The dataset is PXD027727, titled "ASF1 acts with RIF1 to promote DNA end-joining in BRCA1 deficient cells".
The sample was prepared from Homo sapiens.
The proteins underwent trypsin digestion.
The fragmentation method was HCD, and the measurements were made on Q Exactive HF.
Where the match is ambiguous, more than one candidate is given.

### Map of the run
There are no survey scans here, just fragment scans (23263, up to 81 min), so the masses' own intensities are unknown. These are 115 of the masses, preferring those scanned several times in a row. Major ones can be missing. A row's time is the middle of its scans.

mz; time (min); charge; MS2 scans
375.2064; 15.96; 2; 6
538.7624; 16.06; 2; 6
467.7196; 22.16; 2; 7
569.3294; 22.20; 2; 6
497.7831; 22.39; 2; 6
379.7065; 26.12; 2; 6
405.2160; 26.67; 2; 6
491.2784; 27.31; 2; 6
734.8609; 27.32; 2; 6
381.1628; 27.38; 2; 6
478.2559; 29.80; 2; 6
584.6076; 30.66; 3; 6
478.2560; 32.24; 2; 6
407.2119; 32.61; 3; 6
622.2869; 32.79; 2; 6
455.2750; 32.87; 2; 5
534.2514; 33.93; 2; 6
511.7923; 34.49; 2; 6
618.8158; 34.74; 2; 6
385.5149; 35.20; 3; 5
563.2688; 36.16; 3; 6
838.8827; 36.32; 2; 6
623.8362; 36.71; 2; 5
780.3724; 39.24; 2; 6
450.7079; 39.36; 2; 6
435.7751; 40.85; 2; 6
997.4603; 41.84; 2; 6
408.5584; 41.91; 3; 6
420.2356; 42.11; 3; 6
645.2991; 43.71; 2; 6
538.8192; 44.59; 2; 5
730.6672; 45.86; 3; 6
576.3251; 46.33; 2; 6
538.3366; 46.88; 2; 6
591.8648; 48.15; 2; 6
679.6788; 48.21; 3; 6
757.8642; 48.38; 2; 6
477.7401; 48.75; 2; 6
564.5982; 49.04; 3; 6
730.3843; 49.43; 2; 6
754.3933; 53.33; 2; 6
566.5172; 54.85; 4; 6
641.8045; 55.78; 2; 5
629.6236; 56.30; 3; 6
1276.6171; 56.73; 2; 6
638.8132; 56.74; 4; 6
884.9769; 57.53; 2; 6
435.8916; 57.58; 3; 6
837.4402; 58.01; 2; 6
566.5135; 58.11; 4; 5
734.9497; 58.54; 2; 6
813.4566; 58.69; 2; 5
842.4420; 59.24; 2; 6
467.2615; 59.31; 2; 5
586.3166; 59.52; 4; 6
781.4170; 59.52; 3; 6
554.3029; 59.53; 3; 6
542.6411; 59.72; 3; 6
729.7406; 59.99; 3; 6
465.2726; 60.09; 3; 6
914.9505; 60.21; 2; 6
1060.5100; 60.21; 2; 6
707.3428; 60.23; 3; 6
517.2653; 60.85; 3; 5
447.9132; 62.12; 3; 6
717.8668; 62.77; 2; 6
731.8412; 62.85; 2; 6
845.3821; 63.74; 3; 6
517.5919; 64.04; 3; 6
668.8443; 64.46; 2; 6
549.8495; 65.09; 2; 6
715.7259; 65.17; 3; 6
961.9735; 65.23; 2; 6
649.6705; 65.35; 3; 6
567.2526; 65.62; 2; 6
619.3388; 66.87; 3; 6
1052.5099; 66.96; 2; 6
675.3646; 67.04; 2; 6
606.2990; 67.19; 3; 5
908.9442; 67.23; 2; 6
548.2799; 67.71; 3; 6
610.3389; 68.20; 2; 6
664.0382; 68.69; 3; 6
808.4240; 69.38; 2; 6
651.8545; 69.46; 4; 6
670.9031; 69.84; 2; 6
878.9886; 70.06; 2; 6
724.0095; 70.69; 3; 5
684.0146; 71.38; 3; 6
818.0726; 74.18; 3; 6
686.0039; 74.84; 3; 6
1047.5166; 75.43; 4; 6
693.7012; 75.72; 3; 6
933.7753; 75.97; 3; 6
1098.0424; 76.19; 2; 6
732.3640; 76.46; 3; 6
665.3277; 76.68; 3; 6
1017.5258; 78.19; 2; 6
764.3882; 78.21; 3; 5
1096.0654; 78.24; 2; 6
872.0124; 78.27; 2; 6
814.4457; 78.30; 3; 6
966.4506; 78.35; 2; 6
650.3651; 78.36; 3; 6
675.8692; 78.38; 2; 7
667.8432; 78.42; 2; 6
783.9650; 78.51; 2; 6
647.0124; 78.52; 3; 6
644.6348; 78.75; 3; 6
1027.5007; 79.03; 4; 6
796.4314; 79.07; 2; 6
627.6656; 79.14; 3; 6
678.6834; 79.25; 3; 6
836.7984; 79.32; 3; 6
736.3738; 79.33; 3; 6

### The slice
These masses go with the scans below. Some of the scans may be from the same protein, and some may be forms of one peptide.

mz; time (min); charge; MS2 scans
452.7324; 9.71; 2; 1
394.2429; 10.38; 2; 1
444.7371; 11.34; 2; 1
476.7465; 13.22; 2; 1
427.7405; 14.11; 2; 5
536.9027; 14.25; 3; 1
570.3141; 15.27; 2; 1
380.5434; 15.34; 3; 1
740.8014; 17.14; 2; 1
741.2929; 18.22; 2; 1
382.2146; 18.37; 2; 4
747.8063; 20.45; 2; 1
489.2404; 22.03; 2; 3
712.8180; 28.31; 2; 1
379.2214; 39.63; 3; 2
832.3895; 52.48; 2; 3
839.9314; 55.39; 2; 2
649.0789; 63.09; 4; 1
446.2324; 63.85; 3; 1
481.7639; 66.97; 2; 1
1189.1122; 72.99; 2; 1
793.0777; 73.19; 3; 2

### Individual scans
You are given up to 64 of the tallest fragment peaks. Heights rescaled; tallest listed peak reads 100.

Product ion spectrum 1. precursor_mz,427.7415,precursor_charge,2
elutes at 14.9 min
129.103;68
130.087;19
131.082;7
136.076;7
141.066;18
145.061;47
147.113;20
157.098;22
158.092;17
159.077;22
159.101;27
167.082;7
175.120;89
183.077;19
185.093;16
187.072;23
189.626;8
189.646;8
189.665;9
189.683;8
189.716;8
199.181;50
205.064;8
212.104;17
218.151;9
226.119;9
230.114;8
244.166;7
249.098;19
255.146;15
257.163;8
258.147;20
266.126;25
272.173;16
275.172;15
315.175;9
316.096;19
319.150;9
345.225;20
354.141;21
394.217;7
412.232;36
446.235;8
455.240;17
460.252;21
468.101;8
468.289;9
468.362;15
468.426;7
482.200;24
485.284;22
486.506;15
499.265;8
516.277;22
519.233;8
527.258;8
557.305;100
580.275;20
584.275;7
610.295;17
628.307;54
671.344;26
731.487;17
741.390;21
Fragment annotation: y1 = 147.113 | y2 = 275.172 | y3 = 412.232 | y4 = 527.258 | y5 = 628.307 | y6 = 741.390 | y1-H2O = 129.103 | y1-NH3 = 130.087 | y2-H2O = 257.163 | y2-NH3 = 258.147 | y5-H2O = 610.295 | a2 = 199.181 | internal TDH = 354.141 | internal TDHQ = 482.200
Peptide candidates:
- ILTDHQK: 99%
Protein: Telomere-associated protein RIF1 (RIF1, Q5UIP0)

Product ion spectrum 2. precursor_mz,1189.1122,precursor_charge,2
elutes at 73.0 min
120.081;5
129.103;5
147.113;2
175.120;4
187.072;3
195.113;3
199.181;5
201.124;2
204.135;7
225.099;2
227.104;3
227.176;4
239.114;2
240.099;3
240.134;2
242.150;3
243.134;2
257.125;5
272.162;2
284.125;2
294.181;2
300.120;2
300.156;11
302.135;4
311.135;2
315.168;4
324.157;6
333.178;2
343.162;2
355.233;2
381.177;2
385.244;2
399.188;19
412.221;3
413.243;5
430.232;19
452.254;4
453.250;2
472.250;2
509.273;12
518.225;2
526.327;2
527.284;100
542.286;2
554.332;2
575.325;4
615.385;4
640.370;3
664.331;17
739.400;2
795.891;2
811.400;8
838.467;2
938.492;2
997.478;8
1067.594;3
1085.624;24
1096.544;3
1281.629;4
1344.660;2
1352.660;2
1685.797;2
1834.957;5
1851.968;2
Fragment annotation: y1 = 147.113 | y2 = 204.135 | y3 = 333.178 | y4 = 430.232 | y5 = 527.284 | y6 = 640.370 | b2 = 187.072 | b3 = 300.156 | b4 = 413.243 | b5 = 526.327 | b12 = 1344.660 | y1-H2O = 129.103 | y3-H2O = 315.168 | y4-H2O = 412.221 | y5-H2O = 509.273 | a3 = 272.162 | a4 = 385.244 | internal PP = 195.113 | internal IL-CO = 199.181 | internal PE = 227.104 | internal IL = 227.176 | internal EI = 243.134 | internal PEG = 284.125 | internal PPE = 324.157 | internal PPEG = 381.177 | imm(F) = 120.081
Peptide candidates:
- GEILLEEEKSTDFVFIPPEGK: 99%
Protein: Telomere-associated protein RIF1 (RIF1, Q5UIP0)

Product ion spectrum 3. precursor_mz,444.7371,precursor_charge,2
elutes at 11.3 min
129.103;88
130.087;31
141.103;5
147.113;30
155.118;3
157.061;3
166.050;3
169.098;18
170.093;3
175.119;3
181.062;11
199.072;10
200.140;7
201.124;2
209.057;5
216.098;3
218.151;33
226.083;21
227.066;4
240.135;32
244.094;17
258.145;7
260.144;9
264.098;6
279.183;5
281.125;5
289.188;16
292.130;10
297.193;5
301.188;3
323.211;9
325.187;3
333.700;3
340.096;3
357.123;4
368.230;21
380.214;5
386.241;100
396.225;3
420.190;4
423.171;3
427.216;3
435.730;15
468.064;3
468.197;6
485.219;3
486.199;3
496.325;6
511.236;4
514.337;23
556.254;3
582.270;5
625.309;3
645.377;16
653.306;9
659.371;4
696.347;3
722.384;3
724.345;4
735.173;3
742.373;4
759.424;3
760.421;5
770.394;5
Fragment annotation: y1 = 147.113 | y2 = 218.151 | y3 = 289.188 | y4 = 386.241 | y5 = 514.337 | y6 = 645.377 | y7 = 759.424 | y7^2+ = 380.214 | b2 = 244.094 | y1-H2O = 129.103 | y1-NH3 = 130.087 | y2-H2O = 200.140 | y2-NH3 = 201.124 | y4-H2O = 368.230 | b2-H2O = 226.083 | b2-NH3 = 227.066 | b3-H2O = 357.123 | b4-H2O = 485.219 | b4-NH3 = 486.199 | b5-H2O = 582.270 | b5-NH3^2+ = 292.130 | b6-H2O = 653.306 | b7-H2O = 724.345 | a2 = 216.098 | prec-H2O^2+ = 435.730 | internal PA-CO = 141.103 | internal PA = 169.098 | internal PAA = 240.135 | internal MK = 260.144 | internal KPA = 297.193
Peptide candidates:
- ENMKPAAK: 99%
Protein: Telomere-associated protein RIF1 (RIF1, Q5UIP0)

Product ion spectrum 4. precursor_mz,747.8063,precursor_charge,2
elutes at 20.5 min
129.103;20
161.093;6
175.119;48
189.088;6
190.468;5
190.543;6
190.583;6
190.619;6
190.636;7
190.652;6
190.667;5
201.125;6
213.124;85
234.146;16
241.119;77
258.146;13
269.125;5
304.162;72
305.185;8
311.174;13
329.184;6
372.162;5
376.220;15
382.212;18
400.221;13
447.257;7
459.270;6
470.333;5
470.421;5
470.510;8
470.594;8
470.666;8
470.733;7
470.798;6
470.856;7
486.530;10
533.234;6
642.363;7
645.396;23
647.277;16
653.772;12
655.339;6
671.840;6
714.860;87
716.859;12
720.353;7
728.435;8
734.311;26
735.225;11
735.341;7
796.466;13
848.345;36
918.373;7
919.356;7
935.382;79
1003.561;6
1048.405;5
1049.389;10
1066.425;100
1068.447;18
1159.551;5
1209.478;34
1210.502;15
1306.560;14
Fragment annotation: y1 = 175.119 | y2 = 304.162 | y4 = 533.234 | y6 = 734.311 | y8 = 935.382 | y9 = 1066.425 | y10 = 1209.478 | y11^2+ = 653.772 | b2 = 189.088 | b6 = 647.277 | b8 = 848.345 | y9-H2O = 1048.405 | y9-NH3 = 1049.389 | a2 = 161.093 | a3 = 258.146 | internal PE(me)-CO = 213.124 | internal PE(me) = 241.119 | internal PE(me)M = 372.162
Peptide candidates:
- TSPE(me)MSNSNNDER: 90%
Protein: Telomere-associated protein RIF1 (RIF1, Q5UIP0)

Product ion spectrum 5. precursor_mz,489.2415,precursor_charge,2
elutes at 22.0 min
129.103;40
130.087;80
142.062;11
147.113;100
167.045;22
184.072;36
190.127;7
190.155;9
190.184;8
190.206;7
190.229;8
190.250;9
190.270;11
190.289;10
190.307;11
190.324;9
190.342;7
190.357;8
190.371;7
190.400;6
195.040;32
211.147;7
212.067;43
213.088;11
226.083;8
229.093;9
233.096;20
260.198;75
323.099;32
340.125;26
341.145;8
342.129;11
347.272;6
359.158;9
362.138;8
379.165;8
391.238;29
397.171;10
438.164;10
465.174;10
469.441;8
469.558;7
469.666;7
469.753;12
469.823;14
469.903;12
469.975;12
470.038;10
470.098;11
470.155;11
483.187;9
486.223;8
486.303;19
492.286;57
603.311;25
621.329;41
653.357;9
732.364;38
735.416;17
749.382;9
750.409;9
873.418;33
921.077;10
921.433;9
Fragment annotation: y1 = 147.113 | y2 = 260.198 | y3 = 391.238 | y4 = 492.286 | y5 = 621.329 | y6 = 749.382 | b2 = 229.093 | y1-H2O = 129.103 | y1-NH3 = 130.087 | y6-NH3 = 732.364 | b2-NH3 = 212.067 | b3-NH3 = 340.125 | internal TM = 233.096 | internal QET-H2O = 341.145 | internal QET = 359.158 | internal ETM = 362.138
Peptide candidates:
- NNQETMIK: 99%
Protein: Telomere-associated protein RIF1 (RIF1, Q5UIP0)

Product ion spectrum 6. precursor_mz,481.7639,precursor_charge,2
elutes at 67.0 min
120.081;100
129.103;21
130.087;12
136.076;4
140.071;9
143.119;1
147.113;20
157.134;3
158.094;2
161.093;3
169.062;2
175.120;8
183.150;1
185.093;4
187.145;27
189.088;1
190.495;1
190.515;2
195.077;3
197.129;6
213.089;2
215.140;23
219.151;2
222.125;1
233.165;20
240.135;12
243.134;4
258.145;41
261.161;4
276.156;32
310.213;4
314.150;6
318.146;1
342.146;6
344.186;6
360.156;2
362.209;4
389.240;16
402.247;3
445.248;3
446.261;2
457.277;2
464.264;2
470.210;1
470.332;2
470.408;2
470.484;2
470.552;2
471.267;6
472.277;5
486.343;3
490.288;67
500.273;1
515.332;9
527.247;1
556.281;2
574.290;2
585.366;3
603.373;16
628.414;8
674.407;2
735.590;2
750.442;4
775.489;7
Fragment annotation: y1 = 147.113 | y2 = 276.156 | y3 = 389.240 | y4 = 490.288 | y5 = 603.373 | y6 = 750.442 | b2 = 213.089 | b3 = 360.156 | b5 = 574.290 | y1-H2O = 129.103 | y1-NH3 = 130.087 | y2-H2O = 258.145 | y4-H2O = 472.277 | y5-H2O = 585.366 | b2-H2O = 195.077 | b3-H2O = 342.146 | b5-H2O = 556.281 | a2 = 185.093 | internal IT-CO = 187.145 | internal IT-H2O = 197.129 | internal IT = 215.140 | internal FI-CO = 233.165 | internal LE = 243.134 | internal FI = 261.161 | internal TFI = 362.209 | imm(F) = 120.081
Peptide candidates:
- (pyro)-QTFITLEK: 99%
Protein: Telomere-associated protein RIF1 (RIF1, Q5UIP0)

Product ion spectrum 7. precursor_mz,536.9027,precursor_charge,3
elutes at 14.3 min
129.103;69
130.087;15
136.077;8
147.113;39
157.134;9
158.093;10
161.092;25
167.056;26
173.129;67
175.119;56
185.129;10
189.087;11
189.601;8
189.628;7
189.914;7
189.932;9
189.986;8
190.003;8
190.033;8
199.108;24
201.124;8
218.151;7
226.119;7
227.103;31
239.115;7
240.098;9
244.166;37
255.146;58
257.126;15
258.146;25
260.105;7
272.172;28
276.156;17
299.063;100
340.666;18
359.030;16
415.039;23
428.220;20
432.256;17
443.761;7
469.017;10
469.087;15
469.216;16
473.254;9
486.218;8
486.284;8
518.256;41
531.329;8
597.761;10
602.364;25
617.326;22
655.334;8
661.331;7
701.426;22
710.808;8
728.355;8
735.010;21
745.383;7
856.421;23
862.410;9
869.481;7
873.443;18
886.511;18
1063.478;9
Fragment annotation: y1 = 147.113 | y3 = 432.256 | y5 = 661.331 | y7 = 862.410 | y9 = 1063.478 | y10^2+ = 597.761 | y12^2+ = 710.808 | b2 = 189.087 | y1-H2O = 129.103 | y1-NH3 = 130.087 | a2 = 161.092 | a3 = 258.146
Peptide candidates:
- TSPEMSNSNNDERK: 85%
- none of these: 15%
Protein: Telomere-associated protein RIF1 (RIF1, Q5UIP0)

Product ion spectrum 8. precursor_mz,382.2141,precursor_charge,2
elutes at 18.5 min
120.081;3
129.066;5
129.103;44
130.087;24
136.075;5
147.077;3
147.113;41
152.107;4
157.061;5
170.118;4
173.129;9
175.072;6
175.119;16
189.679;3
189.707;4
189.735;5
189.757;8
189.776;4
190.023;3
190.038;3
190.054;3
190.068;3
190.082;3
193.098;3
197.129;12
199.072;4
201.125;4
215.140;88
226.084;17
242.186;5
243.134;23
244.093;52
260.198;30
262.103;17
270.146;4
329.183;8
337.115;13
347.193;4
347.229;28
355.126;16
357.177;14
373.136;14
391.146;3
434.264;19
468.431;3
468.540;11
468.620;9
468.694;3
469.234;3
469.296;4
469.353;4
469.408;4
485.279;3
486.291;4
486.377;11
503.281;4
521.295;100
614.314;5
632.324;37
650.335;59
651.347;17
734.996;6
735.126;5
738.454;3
Fragment annotation: y1 = 147.113 | y2 = 260.198 | y3 = 347.229 | y4 = 434.264 | y5 = 521.295 | y6 = 650.335 | b2 = 243.134 | y1-H2O = 129.103 | y1-NH3 = 130.087 | y2-H2O = 242.186 | y5-H2O = 503.281 | y6-H2O = 632.324 | a2 = 215.140 | internal SS-CO = 147.077 | internal SS-H2O = 157.061 | internal SL-CO = 173.129 | internal SS = 175.072 | internal SL = 201.125 | internal SSS-H2O = 244.093 | internal SSS = 262.103 | internal ESSS = 391.146
Peptide candidates:
- LESSSLK: 99%
Protein: Telomere-associated protein RIF1 (RIF1, Q5UIP0) (or a close relative)

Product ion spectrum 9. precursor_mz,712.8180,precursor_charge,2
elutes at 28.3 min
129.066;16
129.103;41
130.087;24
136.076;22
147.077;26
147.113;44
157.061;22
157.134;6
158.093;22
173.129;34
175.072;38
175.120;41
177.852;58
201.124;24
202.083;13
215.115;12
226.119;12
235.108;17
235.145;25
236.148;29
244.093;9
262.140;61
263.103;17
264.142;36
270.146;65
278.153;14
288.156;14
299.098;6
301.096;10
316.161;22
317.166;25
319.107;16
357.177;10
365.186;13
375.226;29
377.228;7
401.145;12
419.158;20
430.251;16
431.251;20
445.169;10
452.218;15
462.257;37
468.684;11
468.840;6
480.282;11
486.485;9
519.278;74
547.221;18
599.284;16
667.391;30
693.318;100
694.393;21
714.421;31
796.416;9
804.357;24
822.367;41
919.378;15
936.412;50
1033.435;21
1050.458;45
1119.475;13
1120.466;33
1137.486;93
Fragment annotation: y1 = 147.113 | y2 = 262.140 | y3 = 375.226 | y4 = 462.257 | y5 = 519.278 | y7 = 822.367 | y8 = 936.412 | y9 = 1050.458 | y10 = 1137.486 | b2 = 175.072 | b3 = 288.156 | y1-H2O = 129.103 | y1-NH3 = 130.087 | y7-H2O = 804.357 | y8-NH3 = 919.378 | y9-NH3 = 1033.435 | y10-H2O = 1119.475 | y10-NH3 = 1120.466 | b2-H2O = 157.061 | b3-H2O = 270.146 | b4-H2O = 357.177 | a2 = 147.077 | internal SL-CO = 173.129 | internal SL = 201.124 | internal SN = 202.083 | internal NE = 244.093 | internal C[+71.0371]GS-H2O = 301.096 | internal C[+71.0371]GS = 319.107 | internal SNNE = 445.169
Peptide candidates:
- SSLSNNEC[+71.0371]GSLDK: 90%
Protein: Telomere-associated protein RIF1 (RIF1, Q5UIP0)

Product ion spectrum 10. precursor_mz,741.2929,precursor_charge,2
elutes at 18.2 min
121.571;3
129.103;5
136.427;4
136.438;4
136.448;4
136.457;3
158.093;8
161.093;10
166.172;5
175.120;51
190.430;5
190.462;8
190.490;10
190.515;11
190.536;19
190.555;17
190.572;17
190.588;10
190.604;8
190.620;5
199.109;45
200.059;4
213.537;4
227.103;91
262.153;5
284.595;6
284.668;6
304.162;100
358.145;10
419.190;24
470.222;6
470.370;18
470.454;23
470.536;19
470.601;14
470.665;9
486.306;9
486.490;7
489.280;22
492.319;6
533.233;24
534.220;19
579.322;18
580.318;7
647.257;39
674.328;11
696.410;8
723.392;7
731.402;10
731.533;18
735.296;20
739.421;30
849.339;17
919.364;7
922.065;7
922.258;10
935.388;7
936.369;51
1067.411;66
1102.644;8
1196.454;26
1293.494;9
Against scan 4, this peptide measures about 13.03 Da lighter. Recurring here: scan 4's y1, y2 and y4. Moved by the same mass, divided by the ion's charge: that scan's y10 to 1196.454, y11^2+ to 647.257.
Fragment annotation: y1 = 175.120 | y2 = 304.162 | y3 = 419.190 | y4 = 533.233 | y6 = 735.296 | y7 = 849.339 | y8 = 936.369 | y9 = 1067.411 | y10 = 1196.454 | y11^2+ = 647.257 | y1-NH3 = 158.093 | a2 = 161.093 | internal PE-CO = 199.109 | internal PE = 227.103 | internal PEM = 358.145
Peptide candidates:
- TSPEMSNSN(deam)NDER: 55%
- TSPEMSNSNN(deam)DER: 45%
The fragments leave the site open.
Protein: Telomere-associated protein RIF1 (RIF1, Q5UIP0)

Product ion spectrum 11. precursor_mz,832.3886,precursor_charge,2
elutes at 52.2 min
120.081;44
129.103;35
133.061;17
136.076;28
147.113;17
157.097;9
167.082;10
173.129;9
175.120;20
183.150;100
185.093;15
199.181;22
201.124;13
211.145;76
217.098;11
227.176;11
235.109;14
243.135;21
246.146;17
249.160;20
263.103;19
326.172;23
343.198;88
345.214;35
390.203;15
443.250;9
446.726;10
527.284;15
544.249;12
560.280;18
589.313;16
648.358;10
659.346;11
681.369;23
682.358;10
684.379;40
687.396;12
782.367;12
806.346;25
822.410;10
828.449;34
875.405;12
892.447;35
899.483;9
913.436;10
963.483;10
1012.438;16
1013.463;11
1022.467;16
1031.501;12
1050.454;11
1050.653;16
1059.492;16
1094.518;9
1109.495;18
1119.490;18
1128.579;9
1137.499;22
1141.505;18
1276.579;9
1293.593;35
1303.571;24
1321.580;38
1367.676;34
Fragment annotation: y1 = 133.061 | y2 = 246.146 | y3 = 343.198 | y5 = 527.284 | y10 = 1128.579 | b2 = 263.103 | b7 = 806.346 | b10 = 1137.499 | b12 = 1321.580 | y3-NH3 = 326.172 | b10-H2O = 1119.490 | b12-H2O = 1303.571 | a2 = 235.109 | a12 = 1293.593 | imm(F) = 120.081
Peptide candidates:
- FDGSENRPFSPSPLN: 99%
Protein: Telomere-associated protein RIF1 (RIF1, Q5UIP0)

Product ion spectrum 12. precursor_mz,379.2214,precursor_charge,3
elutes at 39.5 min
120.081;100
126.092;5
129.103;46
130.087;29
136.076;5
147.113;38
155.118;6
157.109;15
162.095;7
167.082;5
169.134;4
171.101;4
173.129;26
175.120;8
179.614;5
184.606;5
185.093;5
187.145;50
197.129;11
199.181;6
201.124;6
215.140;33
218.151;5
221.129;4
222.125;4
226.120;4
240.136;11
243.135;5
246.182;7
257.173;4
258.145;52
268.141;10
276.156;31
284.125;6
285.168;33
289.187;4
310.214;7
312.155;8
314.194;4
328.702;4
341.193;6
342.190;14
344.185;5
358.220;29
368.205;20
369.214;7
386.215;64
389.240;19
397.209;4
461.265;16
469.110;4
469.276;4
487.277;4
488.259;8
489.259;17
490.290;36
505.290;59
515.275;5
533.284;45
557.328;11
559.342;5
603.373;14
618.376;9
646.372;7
Relative to scan 6, this peptide measures about 173.13 Da heavier. Recurring here: scan 6's y1, y2, y3, y4 and y5. Moved by the same mass: scan 6's b2 to 386.215 (b3 here), b3 to 533.284 (b4 here).
Fragment annotation: y1 = 147.113 | y2 = 276.156 | y3 = 389.240 | y4 = 490.290 | y5 = 603.373 | b2 = 285.168 | b3 = 386.215 | b4 = 533.284 | b5 = 646.372 | y1-H2O = 129.103 | y1-NH3 = 130.087 | y2-H2O = 258.145 | b2-NH3 = 268.141 | b3-H2O = 368.205 | b3-H2O^2+ = 184.606 | b4-H2O = 515.275 | a2 = 257.173 | a3 = 358.220 | a4 = 505.290 | a5 = 618.376 | internal IT-CO = 187.145 | internal IT-H2O = 197.129 | internal IT = 215.140 | internal LE = 243.135 | internal TLE = 344.185 | imm(F) = 120.081
Peptide candidates:
- RQTFITLEK: 99%
Protein: Telomere-associated protein RIF1 (RIF1, Q5UIP0)

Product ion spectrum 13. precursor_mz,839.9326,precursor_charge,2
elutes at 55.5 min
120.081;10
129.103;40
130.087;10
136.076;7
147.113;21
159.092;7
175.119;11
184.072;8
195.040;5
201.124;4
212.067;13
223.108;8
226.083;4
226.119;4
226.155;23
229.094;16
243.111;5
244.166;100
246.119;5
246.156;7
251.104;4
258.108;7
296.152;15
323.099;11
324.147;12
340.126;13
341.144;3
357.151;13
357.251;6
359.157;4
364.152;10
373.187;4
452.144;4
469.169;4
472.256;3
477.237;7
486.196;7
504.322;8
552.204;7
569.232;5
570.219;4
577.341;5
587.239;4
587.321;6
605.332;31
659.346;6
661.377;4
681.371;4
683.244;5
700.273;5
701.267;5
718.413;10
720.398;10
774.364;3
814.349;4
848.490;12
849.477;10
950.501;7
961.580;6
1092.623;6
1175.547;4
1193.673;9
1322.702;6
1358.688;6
Compared with scan 5, the neutral mass is about 701.38 Da heavier. Recurring here: that scan's b2 and y1. Moved by the same mass: scan 5's y2 to 961.580 (y8 here), y3 to 1092.623 (y9 here), y4 to 1193.673 (y10 here), y5 to 1322.702 (y11 here).
Fragment annotation: y1 = 147.113 | y2 = 244.166 | y3 = 357.251 | y4 = 504.322 | y6 = 720.398 | y7 = 848.490 | y8 = 961.580 | y9 = 1092.623 | y10 = 1193.673 | y11 = 1322.702 | b2 = 229.094 | b3 = 357.151 | b4 = 486.196 | b5 = 587.239 | b10 = 1175.547 | y1-H2O = 129.103 | y1-NH3 = 130.087 | y2-H2O = 226.155 | b2-NH3 = 212.067 | b3-NH3 = 340.126 | b4-NH3 = 469.169 | b5-H2O = 569.232 | b5-NH3 = 570.219 | b6-H2O = 700.273 | b6-NH3 = 701.267 | b7-NH3 = 814.349 | internal NQ = 243.111 | internal QE = 258.108 | internal QET = 359.157 | internal TDF = 364.152 | internal TDFL = 477.237 | imm(F) = 120.081
Peptide candidates:
- NNQETMIKTDFLPK: 99%
Protein: Telomere-associated protein RIF1 (RIF1, Q5UIP0)

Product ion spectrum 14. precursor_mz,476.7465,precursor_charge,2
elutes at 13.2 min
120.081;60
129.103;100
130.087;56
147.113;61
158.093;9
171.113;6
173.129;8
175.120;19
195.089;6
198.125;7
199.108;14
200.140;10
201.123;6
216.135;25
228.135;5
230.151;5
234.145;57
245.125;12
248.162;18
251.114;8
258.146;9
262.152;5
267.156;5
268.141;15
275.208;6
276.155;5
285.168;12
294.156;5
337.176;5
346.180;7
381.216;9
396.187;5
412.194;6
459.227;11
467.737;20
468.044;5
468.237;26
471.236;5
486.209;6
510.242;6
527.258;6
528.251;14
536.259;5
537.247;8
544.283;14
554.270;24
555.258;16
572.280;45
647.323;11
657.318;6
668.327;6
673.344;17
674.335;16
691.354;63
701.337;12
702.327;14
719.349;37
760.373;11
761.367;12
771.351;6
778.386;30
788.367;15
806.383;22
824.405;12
Fragment annotation: y1 = 147.113 | y2 = 234.145 | y3 = 381.216 | y6 = 668.327 | b2 = 285.168 | b4 = 471.236 | b5 = 572.280 | b6 = 719.349 | b7 = 806.383 | y1-H2O = 129.103 | y1-NH3 = 130.087 | y2-H2O = 216.135 | b2-H2O = 267.156 | b2-NH3 = 268.141 | b5-H2O = 554.270 | b5-NH3 = 555.258 | b6-H2O = 701.337 | b6-NH3 = 702.327 | b7-H2O = 788.367 | a5 = 544.283 | a6 = 691.354 | a7 = 778.386 | prec-NH3^2+ = 468.237 | imm(F) = 120.081
Peptide candidates:
- QREGTFSK: 99%
Protein: Telomere-associated protein RIF1 (RIF1, Q5UIP0)

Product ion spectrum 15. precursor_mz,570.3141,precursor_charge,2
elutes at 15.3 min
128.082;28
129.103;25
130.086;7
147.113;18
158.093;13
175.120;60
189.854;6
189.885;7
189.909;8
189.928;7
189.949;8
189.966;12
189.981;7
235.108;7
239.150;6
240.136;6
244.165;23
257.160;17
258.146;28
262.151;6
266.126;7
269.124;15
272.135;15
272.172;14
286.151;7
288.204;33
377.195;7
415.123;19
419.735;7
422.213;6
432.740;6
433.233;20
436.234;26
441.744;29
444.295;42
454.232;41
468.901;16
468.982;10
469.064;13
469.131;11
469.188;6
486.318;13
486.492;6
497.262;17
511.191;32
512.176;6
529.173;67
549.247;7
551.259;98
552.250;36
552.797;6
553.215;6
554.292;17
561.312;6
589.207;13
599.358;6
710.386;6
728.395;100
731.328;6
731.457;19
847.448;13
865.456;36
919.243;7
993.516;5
Fragment annotation: y1 = 147.113 | b2 = 286.151 | b6 = 728.395 | b7 = 865.456 | b7^2+ = 433.233 | b8 = 993.516 | b8^2+ = 497.262 | y1-H2O = 129.103 | y1-NH3 = 130.086 | y2-H2O = 257.160 | y2-NH3 = 258.146 | b2-NH3 = 269.124 | b6-H2O = 710.386 | b7-H2O = 847.448 | prec-H2O^2+ = 561.312
Peptide candidates:
- ERILTDHQK: 90%
Protein: Telomere-associated protein RIF1 (RIF1, Q5UIP0)

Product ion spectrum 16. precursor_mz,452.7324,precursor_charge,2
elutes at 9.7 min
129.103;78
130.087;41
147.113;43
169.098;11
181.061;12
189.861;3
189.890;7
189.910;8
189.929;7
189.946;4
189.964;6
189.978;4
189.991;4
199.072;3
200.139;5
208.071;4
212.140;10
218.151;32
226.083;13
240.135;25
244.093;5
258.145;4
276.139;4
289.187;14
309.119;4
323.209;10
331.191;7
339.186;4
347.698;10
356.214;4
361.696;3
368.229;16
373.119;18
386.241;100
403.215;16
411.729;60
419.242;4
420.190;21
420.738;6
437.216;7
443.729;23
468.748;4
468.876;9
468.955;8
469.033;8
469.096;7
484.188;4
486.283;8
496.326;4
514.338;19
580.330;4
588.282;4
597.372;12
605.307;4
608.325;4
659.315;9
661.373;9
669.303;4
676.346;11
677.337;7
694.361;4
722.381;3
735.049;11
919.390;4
Relative to scan 3, this peptide measures about 15.99 Da heavier. Recurring here: that scan's b2, y1, y2, y3, y4 and y5. Shifted by that mass: scan 3's y6 to 661.373.
Fragment annotation: y1 = 147.113 | y2 = 218.151 | y3 = 289.187 | y4 = 386.241 | y5 = 514.338 | y6 = 661.373 | y6^2+ = 331.191 | b2 = 244.093 | y1-H2O = 129.103 | y1-NH3 = 130.087 | y2-H2O = 200.139 | y4-H2O = 368.229 | y6-CH4SO = 597.372 | b2-H2O = 226.083 | b3-H2O = 373.119 | b6-H2O = 669.303 | prec-H2O^2+ = 443.729 | internal PAA = 240.135
Peptide candidates:
- ENM(ox)KPAAK: 99%
Protein: Telomere-associated protein RIF1 (RIF1, Q5UIP0)

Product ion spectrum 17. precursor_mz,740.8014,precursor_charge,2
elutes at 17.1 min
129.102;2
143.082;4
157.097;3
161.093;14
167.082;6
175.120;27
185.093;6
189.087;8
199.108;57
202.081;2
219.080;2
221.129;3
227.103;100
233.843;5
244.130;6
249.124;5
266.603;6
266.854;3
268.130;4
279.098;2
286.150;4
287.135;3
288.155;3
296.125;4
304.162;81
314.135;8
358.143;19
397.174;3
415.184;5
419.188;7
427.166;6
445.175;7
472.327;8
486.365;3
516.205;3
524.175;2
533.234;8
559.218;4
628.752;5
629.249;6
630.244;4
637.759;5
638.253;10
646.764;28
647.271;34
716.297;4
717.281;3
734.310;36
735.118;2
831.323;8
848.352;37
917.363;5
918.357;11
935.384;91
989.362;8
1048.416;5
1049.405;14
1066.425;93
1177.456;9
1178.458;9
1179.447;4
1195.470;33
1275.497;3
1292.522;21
Relative to scan 4, this peptide measures about 14.01 Da lighter. Shared peaks include scan 4's b2, y1, y2, y4, y6, y8 and y9. Shifted by that mass, divided by the ion's charge: that scan's y10 to 1195.470, y11^2+ to 646.764.
Fragment annotation: y1 = 175.120 | y2 = 304.162 | y3 = 419.188 | y4 = 533.234 | y5 = 647.271 | y6 = 734.310 | y7 = 848.352 | y8 = 935.384 | y9 = 1066.425 | y10 = 1195.470 | y11 = 1292.522 | y11^2+ = 646.764 | b2 = 189.087 | b4 = 415.184 | b11 = 1177.456 | y2-H2O = 286.150 | y2-NH3 = 287.135 | y4-NH3 = 516.205 | y5-NH3 = 630.244 | y6-H2O = 716.297 | y6-NH3 = 717.281 | y7-NH3 = 831.323 | y8-NH3 = 918.357 | y9-H2O = 1048.416 | y9-NH3 = 1049.405 | y11-NH3 = 1275.497 | y11-H2O^2+ = 637.759 | y11-NH3^2+ = 638.253 | b3-H2O = 268.130 | b4-H2O = 397.174 | a2 = 161.093 | internal SP-CO = 157.097 | internal SP-H2O = 167.082 | internal SP = 185.093 | internal PE-CO = 199.108 | internal SN = 202.081 | internal MS = 219.080 | internal PE = 227.103 | internal SPE-H2O = 296.125 | internal SPE = 314.135 | internal PEM = 358.143 | internal SPEM = 445.175 | internal PEMSN = 559.218 | b11 isotope = 1178.458
Peptide candidates:
- TSPEMSNSNNDER: 99%
Protein: Telomere-associated protein RIF1 (RIF1, Q5UIP0)

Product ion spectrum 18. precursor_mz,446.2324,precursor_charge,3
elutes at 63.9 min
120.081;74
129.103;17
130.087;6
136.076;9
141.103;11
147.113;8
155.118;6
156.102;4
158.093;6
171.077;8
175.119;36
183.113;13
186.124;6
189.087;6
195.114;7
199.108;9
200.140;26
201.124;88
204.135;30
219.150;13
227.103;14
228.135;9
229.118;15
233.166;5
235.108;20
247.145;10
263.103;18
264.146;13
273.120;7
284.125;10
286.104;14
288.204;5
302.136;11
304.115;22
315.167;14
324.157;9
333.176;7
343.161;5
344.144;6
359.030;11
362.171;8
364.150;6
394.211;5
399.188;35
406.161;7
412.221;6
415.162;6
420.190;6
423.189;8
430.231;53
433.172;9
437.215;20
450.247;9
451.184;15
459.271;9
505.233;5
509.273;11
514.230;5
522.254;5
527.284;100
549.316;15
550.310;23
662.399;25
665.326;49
Compared with scan 2, the neutral mass is about 1040.53 Da lighter. Shared peaks include that scan's y1, y2, y3, y4 and y5.
Fragment annotation: y1 = 147.113 | y2 = 204.135 | y3 = 333.176 | y4 = 430.231 | y5 = 527.284 | y5^2+ = 264.146 | b2 = 189.087 | b3 = 304.115 | b4 = 451.184 | y1-H2O = 129.103 | y1-NH3 = 130.087 | y2-H2O = 186.124 | y3-H2O = 315.167 | y4-H2O = 412.221 | y5-H2O = 509.273 | b2-H2O = 171.077 | b3-H2O = 286.104 | b4-H2O = 433.172 | a4 = 423.189 | internal PEG = 284.125 | internal PPE = 324.157 | internal DFV = 362.171 | internal TDF = 364.150 | internal FVF = 394.211 | imm(F) = 120.081
Peptide candidates:
- STDFVFIPPEGK: 99%
Protein: Telomere-associated protein RIF1 (RIF1, Q5UIP0)

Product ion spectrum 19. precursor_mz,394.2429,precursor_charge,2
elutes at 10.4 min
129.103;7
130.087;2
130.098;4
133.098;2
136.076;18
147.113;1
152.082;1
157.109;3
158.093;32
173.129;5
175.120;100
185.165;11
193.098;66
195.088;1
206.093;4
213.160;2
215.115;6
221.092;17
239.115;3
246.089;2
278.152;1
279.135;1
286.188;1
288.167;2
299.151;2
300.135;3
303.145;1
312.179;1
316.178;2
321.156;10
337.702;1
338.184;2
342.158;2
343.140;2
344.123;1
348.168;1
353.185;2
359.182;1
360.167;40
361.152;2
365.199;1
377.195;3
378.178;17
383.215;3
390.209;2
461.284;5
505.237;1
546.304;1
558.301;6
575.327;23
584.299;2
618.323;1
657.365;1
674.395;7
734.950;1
Fragment annotation: y1 = 175.120 | y4 = 461.284 | y5 = 575.327 | y5^2+ = 288.167 | y6 = 674.395 | y6^2+ = 337.702 | b2 = 213.160 | y1-H2O = 157.109 | y1-NH3 = 158.093 | y2-NH3 = 286.188 | y5-NH3 = 558.301 | y6-NH3 = 657.365 | a2 = 185.165
Peptide candidates:
- IVNGTKR: 95%
Protein: Telomere-associated protein RIF1 (RIF1, Q5UIP0)

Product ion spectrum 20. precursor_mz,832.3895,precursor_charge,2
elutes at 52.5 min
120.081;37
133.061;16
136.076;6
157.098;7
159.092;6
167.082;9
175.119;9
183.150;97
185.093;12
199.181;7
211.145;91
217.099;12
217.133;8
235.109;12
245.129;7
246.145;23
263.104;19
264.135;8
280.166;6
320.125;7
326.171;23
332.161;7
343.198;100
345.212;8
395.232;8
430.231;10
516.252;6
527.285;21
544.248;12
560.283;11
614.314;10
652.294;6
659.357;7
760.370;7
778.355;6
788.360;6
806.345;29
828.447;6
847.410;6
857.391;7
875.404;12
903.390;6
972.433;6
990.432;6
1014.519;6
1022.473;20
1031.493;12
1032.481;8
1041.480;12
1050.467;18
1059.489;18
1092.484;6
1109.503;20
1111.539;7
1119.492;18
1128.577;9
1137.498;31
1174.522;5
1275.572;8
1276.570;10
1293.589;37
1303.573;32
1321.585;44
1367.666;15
Same precursor as scan 11 and at about the same time. Shared peaks include scan 11's b7, b10, b12, y1, y2, y3, y5 and y10.
Fragment annotation: y1 = 133.061 | y2 = 246.145 | y3 = 343.198 | y4 = 430.231 | y5 = 527.285 | y6 = 614.314 | y10 = 1128.577 | b2 = 263.104 | b3 = 320.125 | b7 = 806.345 | b8 = 903.390 | b9 = 1050.467 | b10 = 1137.498 | b12 = 1321.585 | y3-NH3 = 326.171 | b10-H2O = 1119.492 | b12-H2O = 1303.573 | b12-H2O^2+ = 652.294 | a2 = 235.109 | a7 = 778.355 | a8 = 875.404 | a9 = 1022.473 | a10 = 1109.503 | a12 = 1293.589 | internal SP-CO = 157.098 | internal SP-H2O = 167.082 | internal PL-CO = 183.150 | internal SP = 185.093 | internal PL = 211.145 | internal PF-CO = 217.133 | internal PF = 245.129 | internal PFS = 332.161 | internal PSPL = 395.232 | imm(F) = 120.081
Peptide candidates:
- FDGSENRPFSPSPLN: 99%
Protein: Telomere-associated protein RIF1 (RIF1, Q5UIP0)

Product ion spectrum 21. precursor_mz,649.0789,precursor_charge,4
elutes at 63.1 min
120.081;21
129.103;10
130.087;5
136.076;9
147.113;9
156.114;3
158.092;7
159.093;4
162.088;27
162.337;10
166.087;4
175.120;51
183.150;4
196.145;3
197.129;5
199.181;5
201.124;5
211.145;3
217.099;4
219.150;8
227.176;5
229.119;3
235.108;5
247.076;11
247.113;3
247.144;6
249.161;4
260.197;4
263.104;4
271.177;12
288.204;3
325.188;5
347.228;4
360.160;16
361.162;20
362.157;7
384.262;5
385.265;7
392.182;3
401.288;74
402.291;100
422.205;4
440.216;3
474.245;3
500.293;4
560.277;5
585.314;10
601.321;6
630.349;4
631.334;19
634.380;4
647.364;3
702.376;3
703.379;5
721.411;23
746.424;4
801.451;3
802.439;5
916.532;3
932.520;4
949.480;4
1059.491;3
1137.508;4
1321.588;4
Against scan 20, the neutral mass is about 929.52 Da heavier. The peaks in common include that scan's b2, b10 and b12.
Fragment annotation: y1 = 147.113 | y3 = 347.228 | y6 = 634.380 | y7 = 721.411 | b2 = 263.104 | b10 = 1137.508 | b12 = 1321.588 | y1-H2O = 129.103 | y1-NH3 = 130.087 | a2 = 235.108 | imm(F) = 120.081
Peptide candidates:
- FDGSENRPFSPSPLNNISSTVTVK: 90%
Protein: Telomere-associated protein RIF1 (RIF1, Q5UIP0)

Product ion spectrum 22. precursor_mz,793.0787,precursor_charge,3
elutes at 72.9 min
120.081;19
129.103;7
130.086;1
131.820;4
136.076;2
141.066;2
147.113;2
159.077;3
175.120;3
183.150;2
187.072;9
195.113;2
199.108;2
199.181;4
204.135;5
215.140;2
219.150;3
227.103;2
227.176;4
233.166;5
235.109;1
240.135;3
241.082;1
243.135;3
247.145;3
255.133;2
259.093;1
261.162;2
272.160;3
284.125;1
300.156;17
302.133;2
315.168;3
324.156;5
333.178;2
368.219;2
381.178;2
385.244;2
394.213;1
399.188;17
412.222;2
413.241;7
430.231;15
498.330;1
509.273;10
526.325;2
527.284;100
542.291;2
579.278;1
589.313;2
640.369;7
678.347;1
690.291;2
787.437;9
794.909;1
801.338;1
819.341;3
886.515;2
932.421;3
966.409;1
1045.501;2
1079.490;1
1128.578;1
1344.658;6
The same neutral mass as scan 2, at another charge and at about the same time. Shared peaks include scan 2's b5, b12, y1, y2, y3, y4, y5 and y6.
Fragment annotation: y1 = 147.113 | y2 = 204.135 | y3 = 333.178 | y4 = 430.231 | y5 = 527.284 | y6 = 640.369 | y7 = 787.437 | y8 = 886.515 | b2 = 187.072 | b3 = 300.156 | b4 = 413.241 | b5 = 526.325 | b10 = 1128.578 | b12 = 1344.658 | y1-H2O = 129.103 | y1-NH3 = 130.086 | y3-H2O = 315.168 | y4-H2O = 412.222 | y5-H2O = 509.273 | a2 = 159.077 | a3 = 272.160 | a4 = 385.244 | a5 = 498.330 | internal PP = 195.113 | internal PE-CO = 199.108 | internal IL-CO = 199.181 | internal EI-CO = 215.140 | internal FV-CO = 219.150 | internal PE = 227.103 | internal IL = 227.176 | internal FI-CO = 233.166 | internal EE-H2O = 241.082 | internal EI = 243.135 | internal FV = 247.145 | internal EE = 259.093 | internal FI = 261.162 | internal PEG = 284.125 | internal PPE = 324.156 | internal PPEG = 381.178 | internal FVF = 394.213 | imm(F) = 120.081
Peptide candidates:
- GEILLEEEKSTDFVFIPPEGK: 99%
Protein: Telomere-associated protein RIF1 (RIF1, Q5UIP0)

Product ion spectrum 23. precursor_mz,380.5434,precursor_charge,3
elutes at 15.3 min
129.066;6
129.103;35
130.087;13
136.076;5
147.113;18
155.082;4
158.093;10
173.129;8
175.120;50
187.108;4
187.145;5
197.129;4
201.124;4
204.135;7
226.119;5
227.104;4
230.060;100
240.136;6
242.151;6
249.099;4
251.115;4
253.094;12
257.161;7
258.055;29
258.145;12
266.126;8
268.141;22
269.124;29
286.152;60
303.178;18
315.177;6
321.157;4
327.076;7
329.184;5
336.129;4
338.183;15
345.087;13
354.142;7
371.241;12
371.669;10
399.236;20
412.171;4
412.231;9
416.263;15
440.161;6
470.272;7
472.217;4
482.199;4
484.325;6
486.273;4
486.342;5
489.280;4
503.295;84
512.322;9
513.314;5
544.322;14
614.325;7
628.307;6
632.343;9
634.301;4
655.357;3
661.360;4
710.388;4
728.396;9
The same neutral mass as scan 15, at another charge and at about the same time. Recurring here: scan 15's b2, b6 and y1.
Fragment annotation: y1 = 147.113 | y3 = 412.231 | y5 = 628.307 | b2 = 286.152 | b3 = 399.236 | b4 = 512.322 | b6 = 728.396 | y1-H2O = 129.103 | y1-NH3 = 130.087 | y2-H2O = 257.161 | y2-NH3 = 258.145 | b2-H2O = 268.141 | b2-NH3 = 269.124 | b6-H2O = 710.388 | a3 = 371.241 | a4 = 484.325 | internal TDH-H2O = 336.129 | internal TDH = 354.142 | internal TDHQ = 482.199
Peptide candidates:
- ERILTDHQK: 99%
Protein: Telomere-associated protein RIF1 (RIF1, Q5UIP0)

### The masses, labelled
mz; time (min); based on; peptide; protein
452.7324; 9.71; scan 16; ENM(ox)KPAAK; RIF1
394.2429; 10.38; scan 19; IVNGTKR; RIF1
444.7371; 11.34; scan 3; ENMKPAAK; RIF1
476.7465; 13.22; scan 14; QREGTFSK; RIF1
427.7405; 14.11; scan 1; ILTDHQK; RIF1
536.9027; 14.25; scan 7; TSPEMSNSNNDERK; RIF1
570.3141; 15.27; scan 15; ERILTDHQK; RIF1
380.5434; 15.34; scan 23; ERILTDHQK; RIF1
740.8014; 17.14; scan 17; TSPEMSNSNNDER; RIF1
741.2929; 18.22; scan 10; TSPEMSNSN(deam)NDER (site uncertain); RIF1
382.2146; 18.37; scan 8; LESSSLK; RIF1 (or a close relative)
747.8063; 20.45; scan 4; TSPE(me)MSNSNNDER; RIF1
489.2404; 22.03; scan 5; NNQETMIK; RIF1
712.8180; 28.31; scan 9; SSLSNNEC[+71.0371]GSLDK; RIF1
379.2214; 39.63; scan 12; RQTFITLEK; RIF1
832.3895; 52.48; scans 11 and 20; FDGSENRPFSPSPLN; RIF1
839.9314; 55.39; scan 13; NNQETMIKTDFLPK; RIF1
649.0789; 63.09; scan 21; FDGSENRPFSPSPLNNISSTVTVK; RIF1
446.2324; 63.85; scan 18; STDFVFIPPEGK; RIF1
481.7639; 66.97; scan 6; (pyro)-QTFITLEK; RIF1
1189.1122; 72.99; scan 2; GEILLEEEKSTDFVFIPPEGK; RIF1
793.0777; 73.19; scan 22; GEILLEEEKSTDFVFIPPEGK; RIF1

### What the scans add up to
- Scans 1, 2, 3, 4, 5, 6, 7, 8, 9, 10, 11, 12, 13, 14, 15, 16, 17, 18, 19, 20, 21, 22 and 23: 17 peptides of Telomere-associated protein RIF1 (RIF1, Q5UIP0). These scans cover residues 1018-1025, 1028-1034, 1037-1057, 1061-1069, 1148-1174, 1218-1264, 1267-1274 and 1280-1286 of its 2472 residues. 1 of the peptides could also come from a close relative.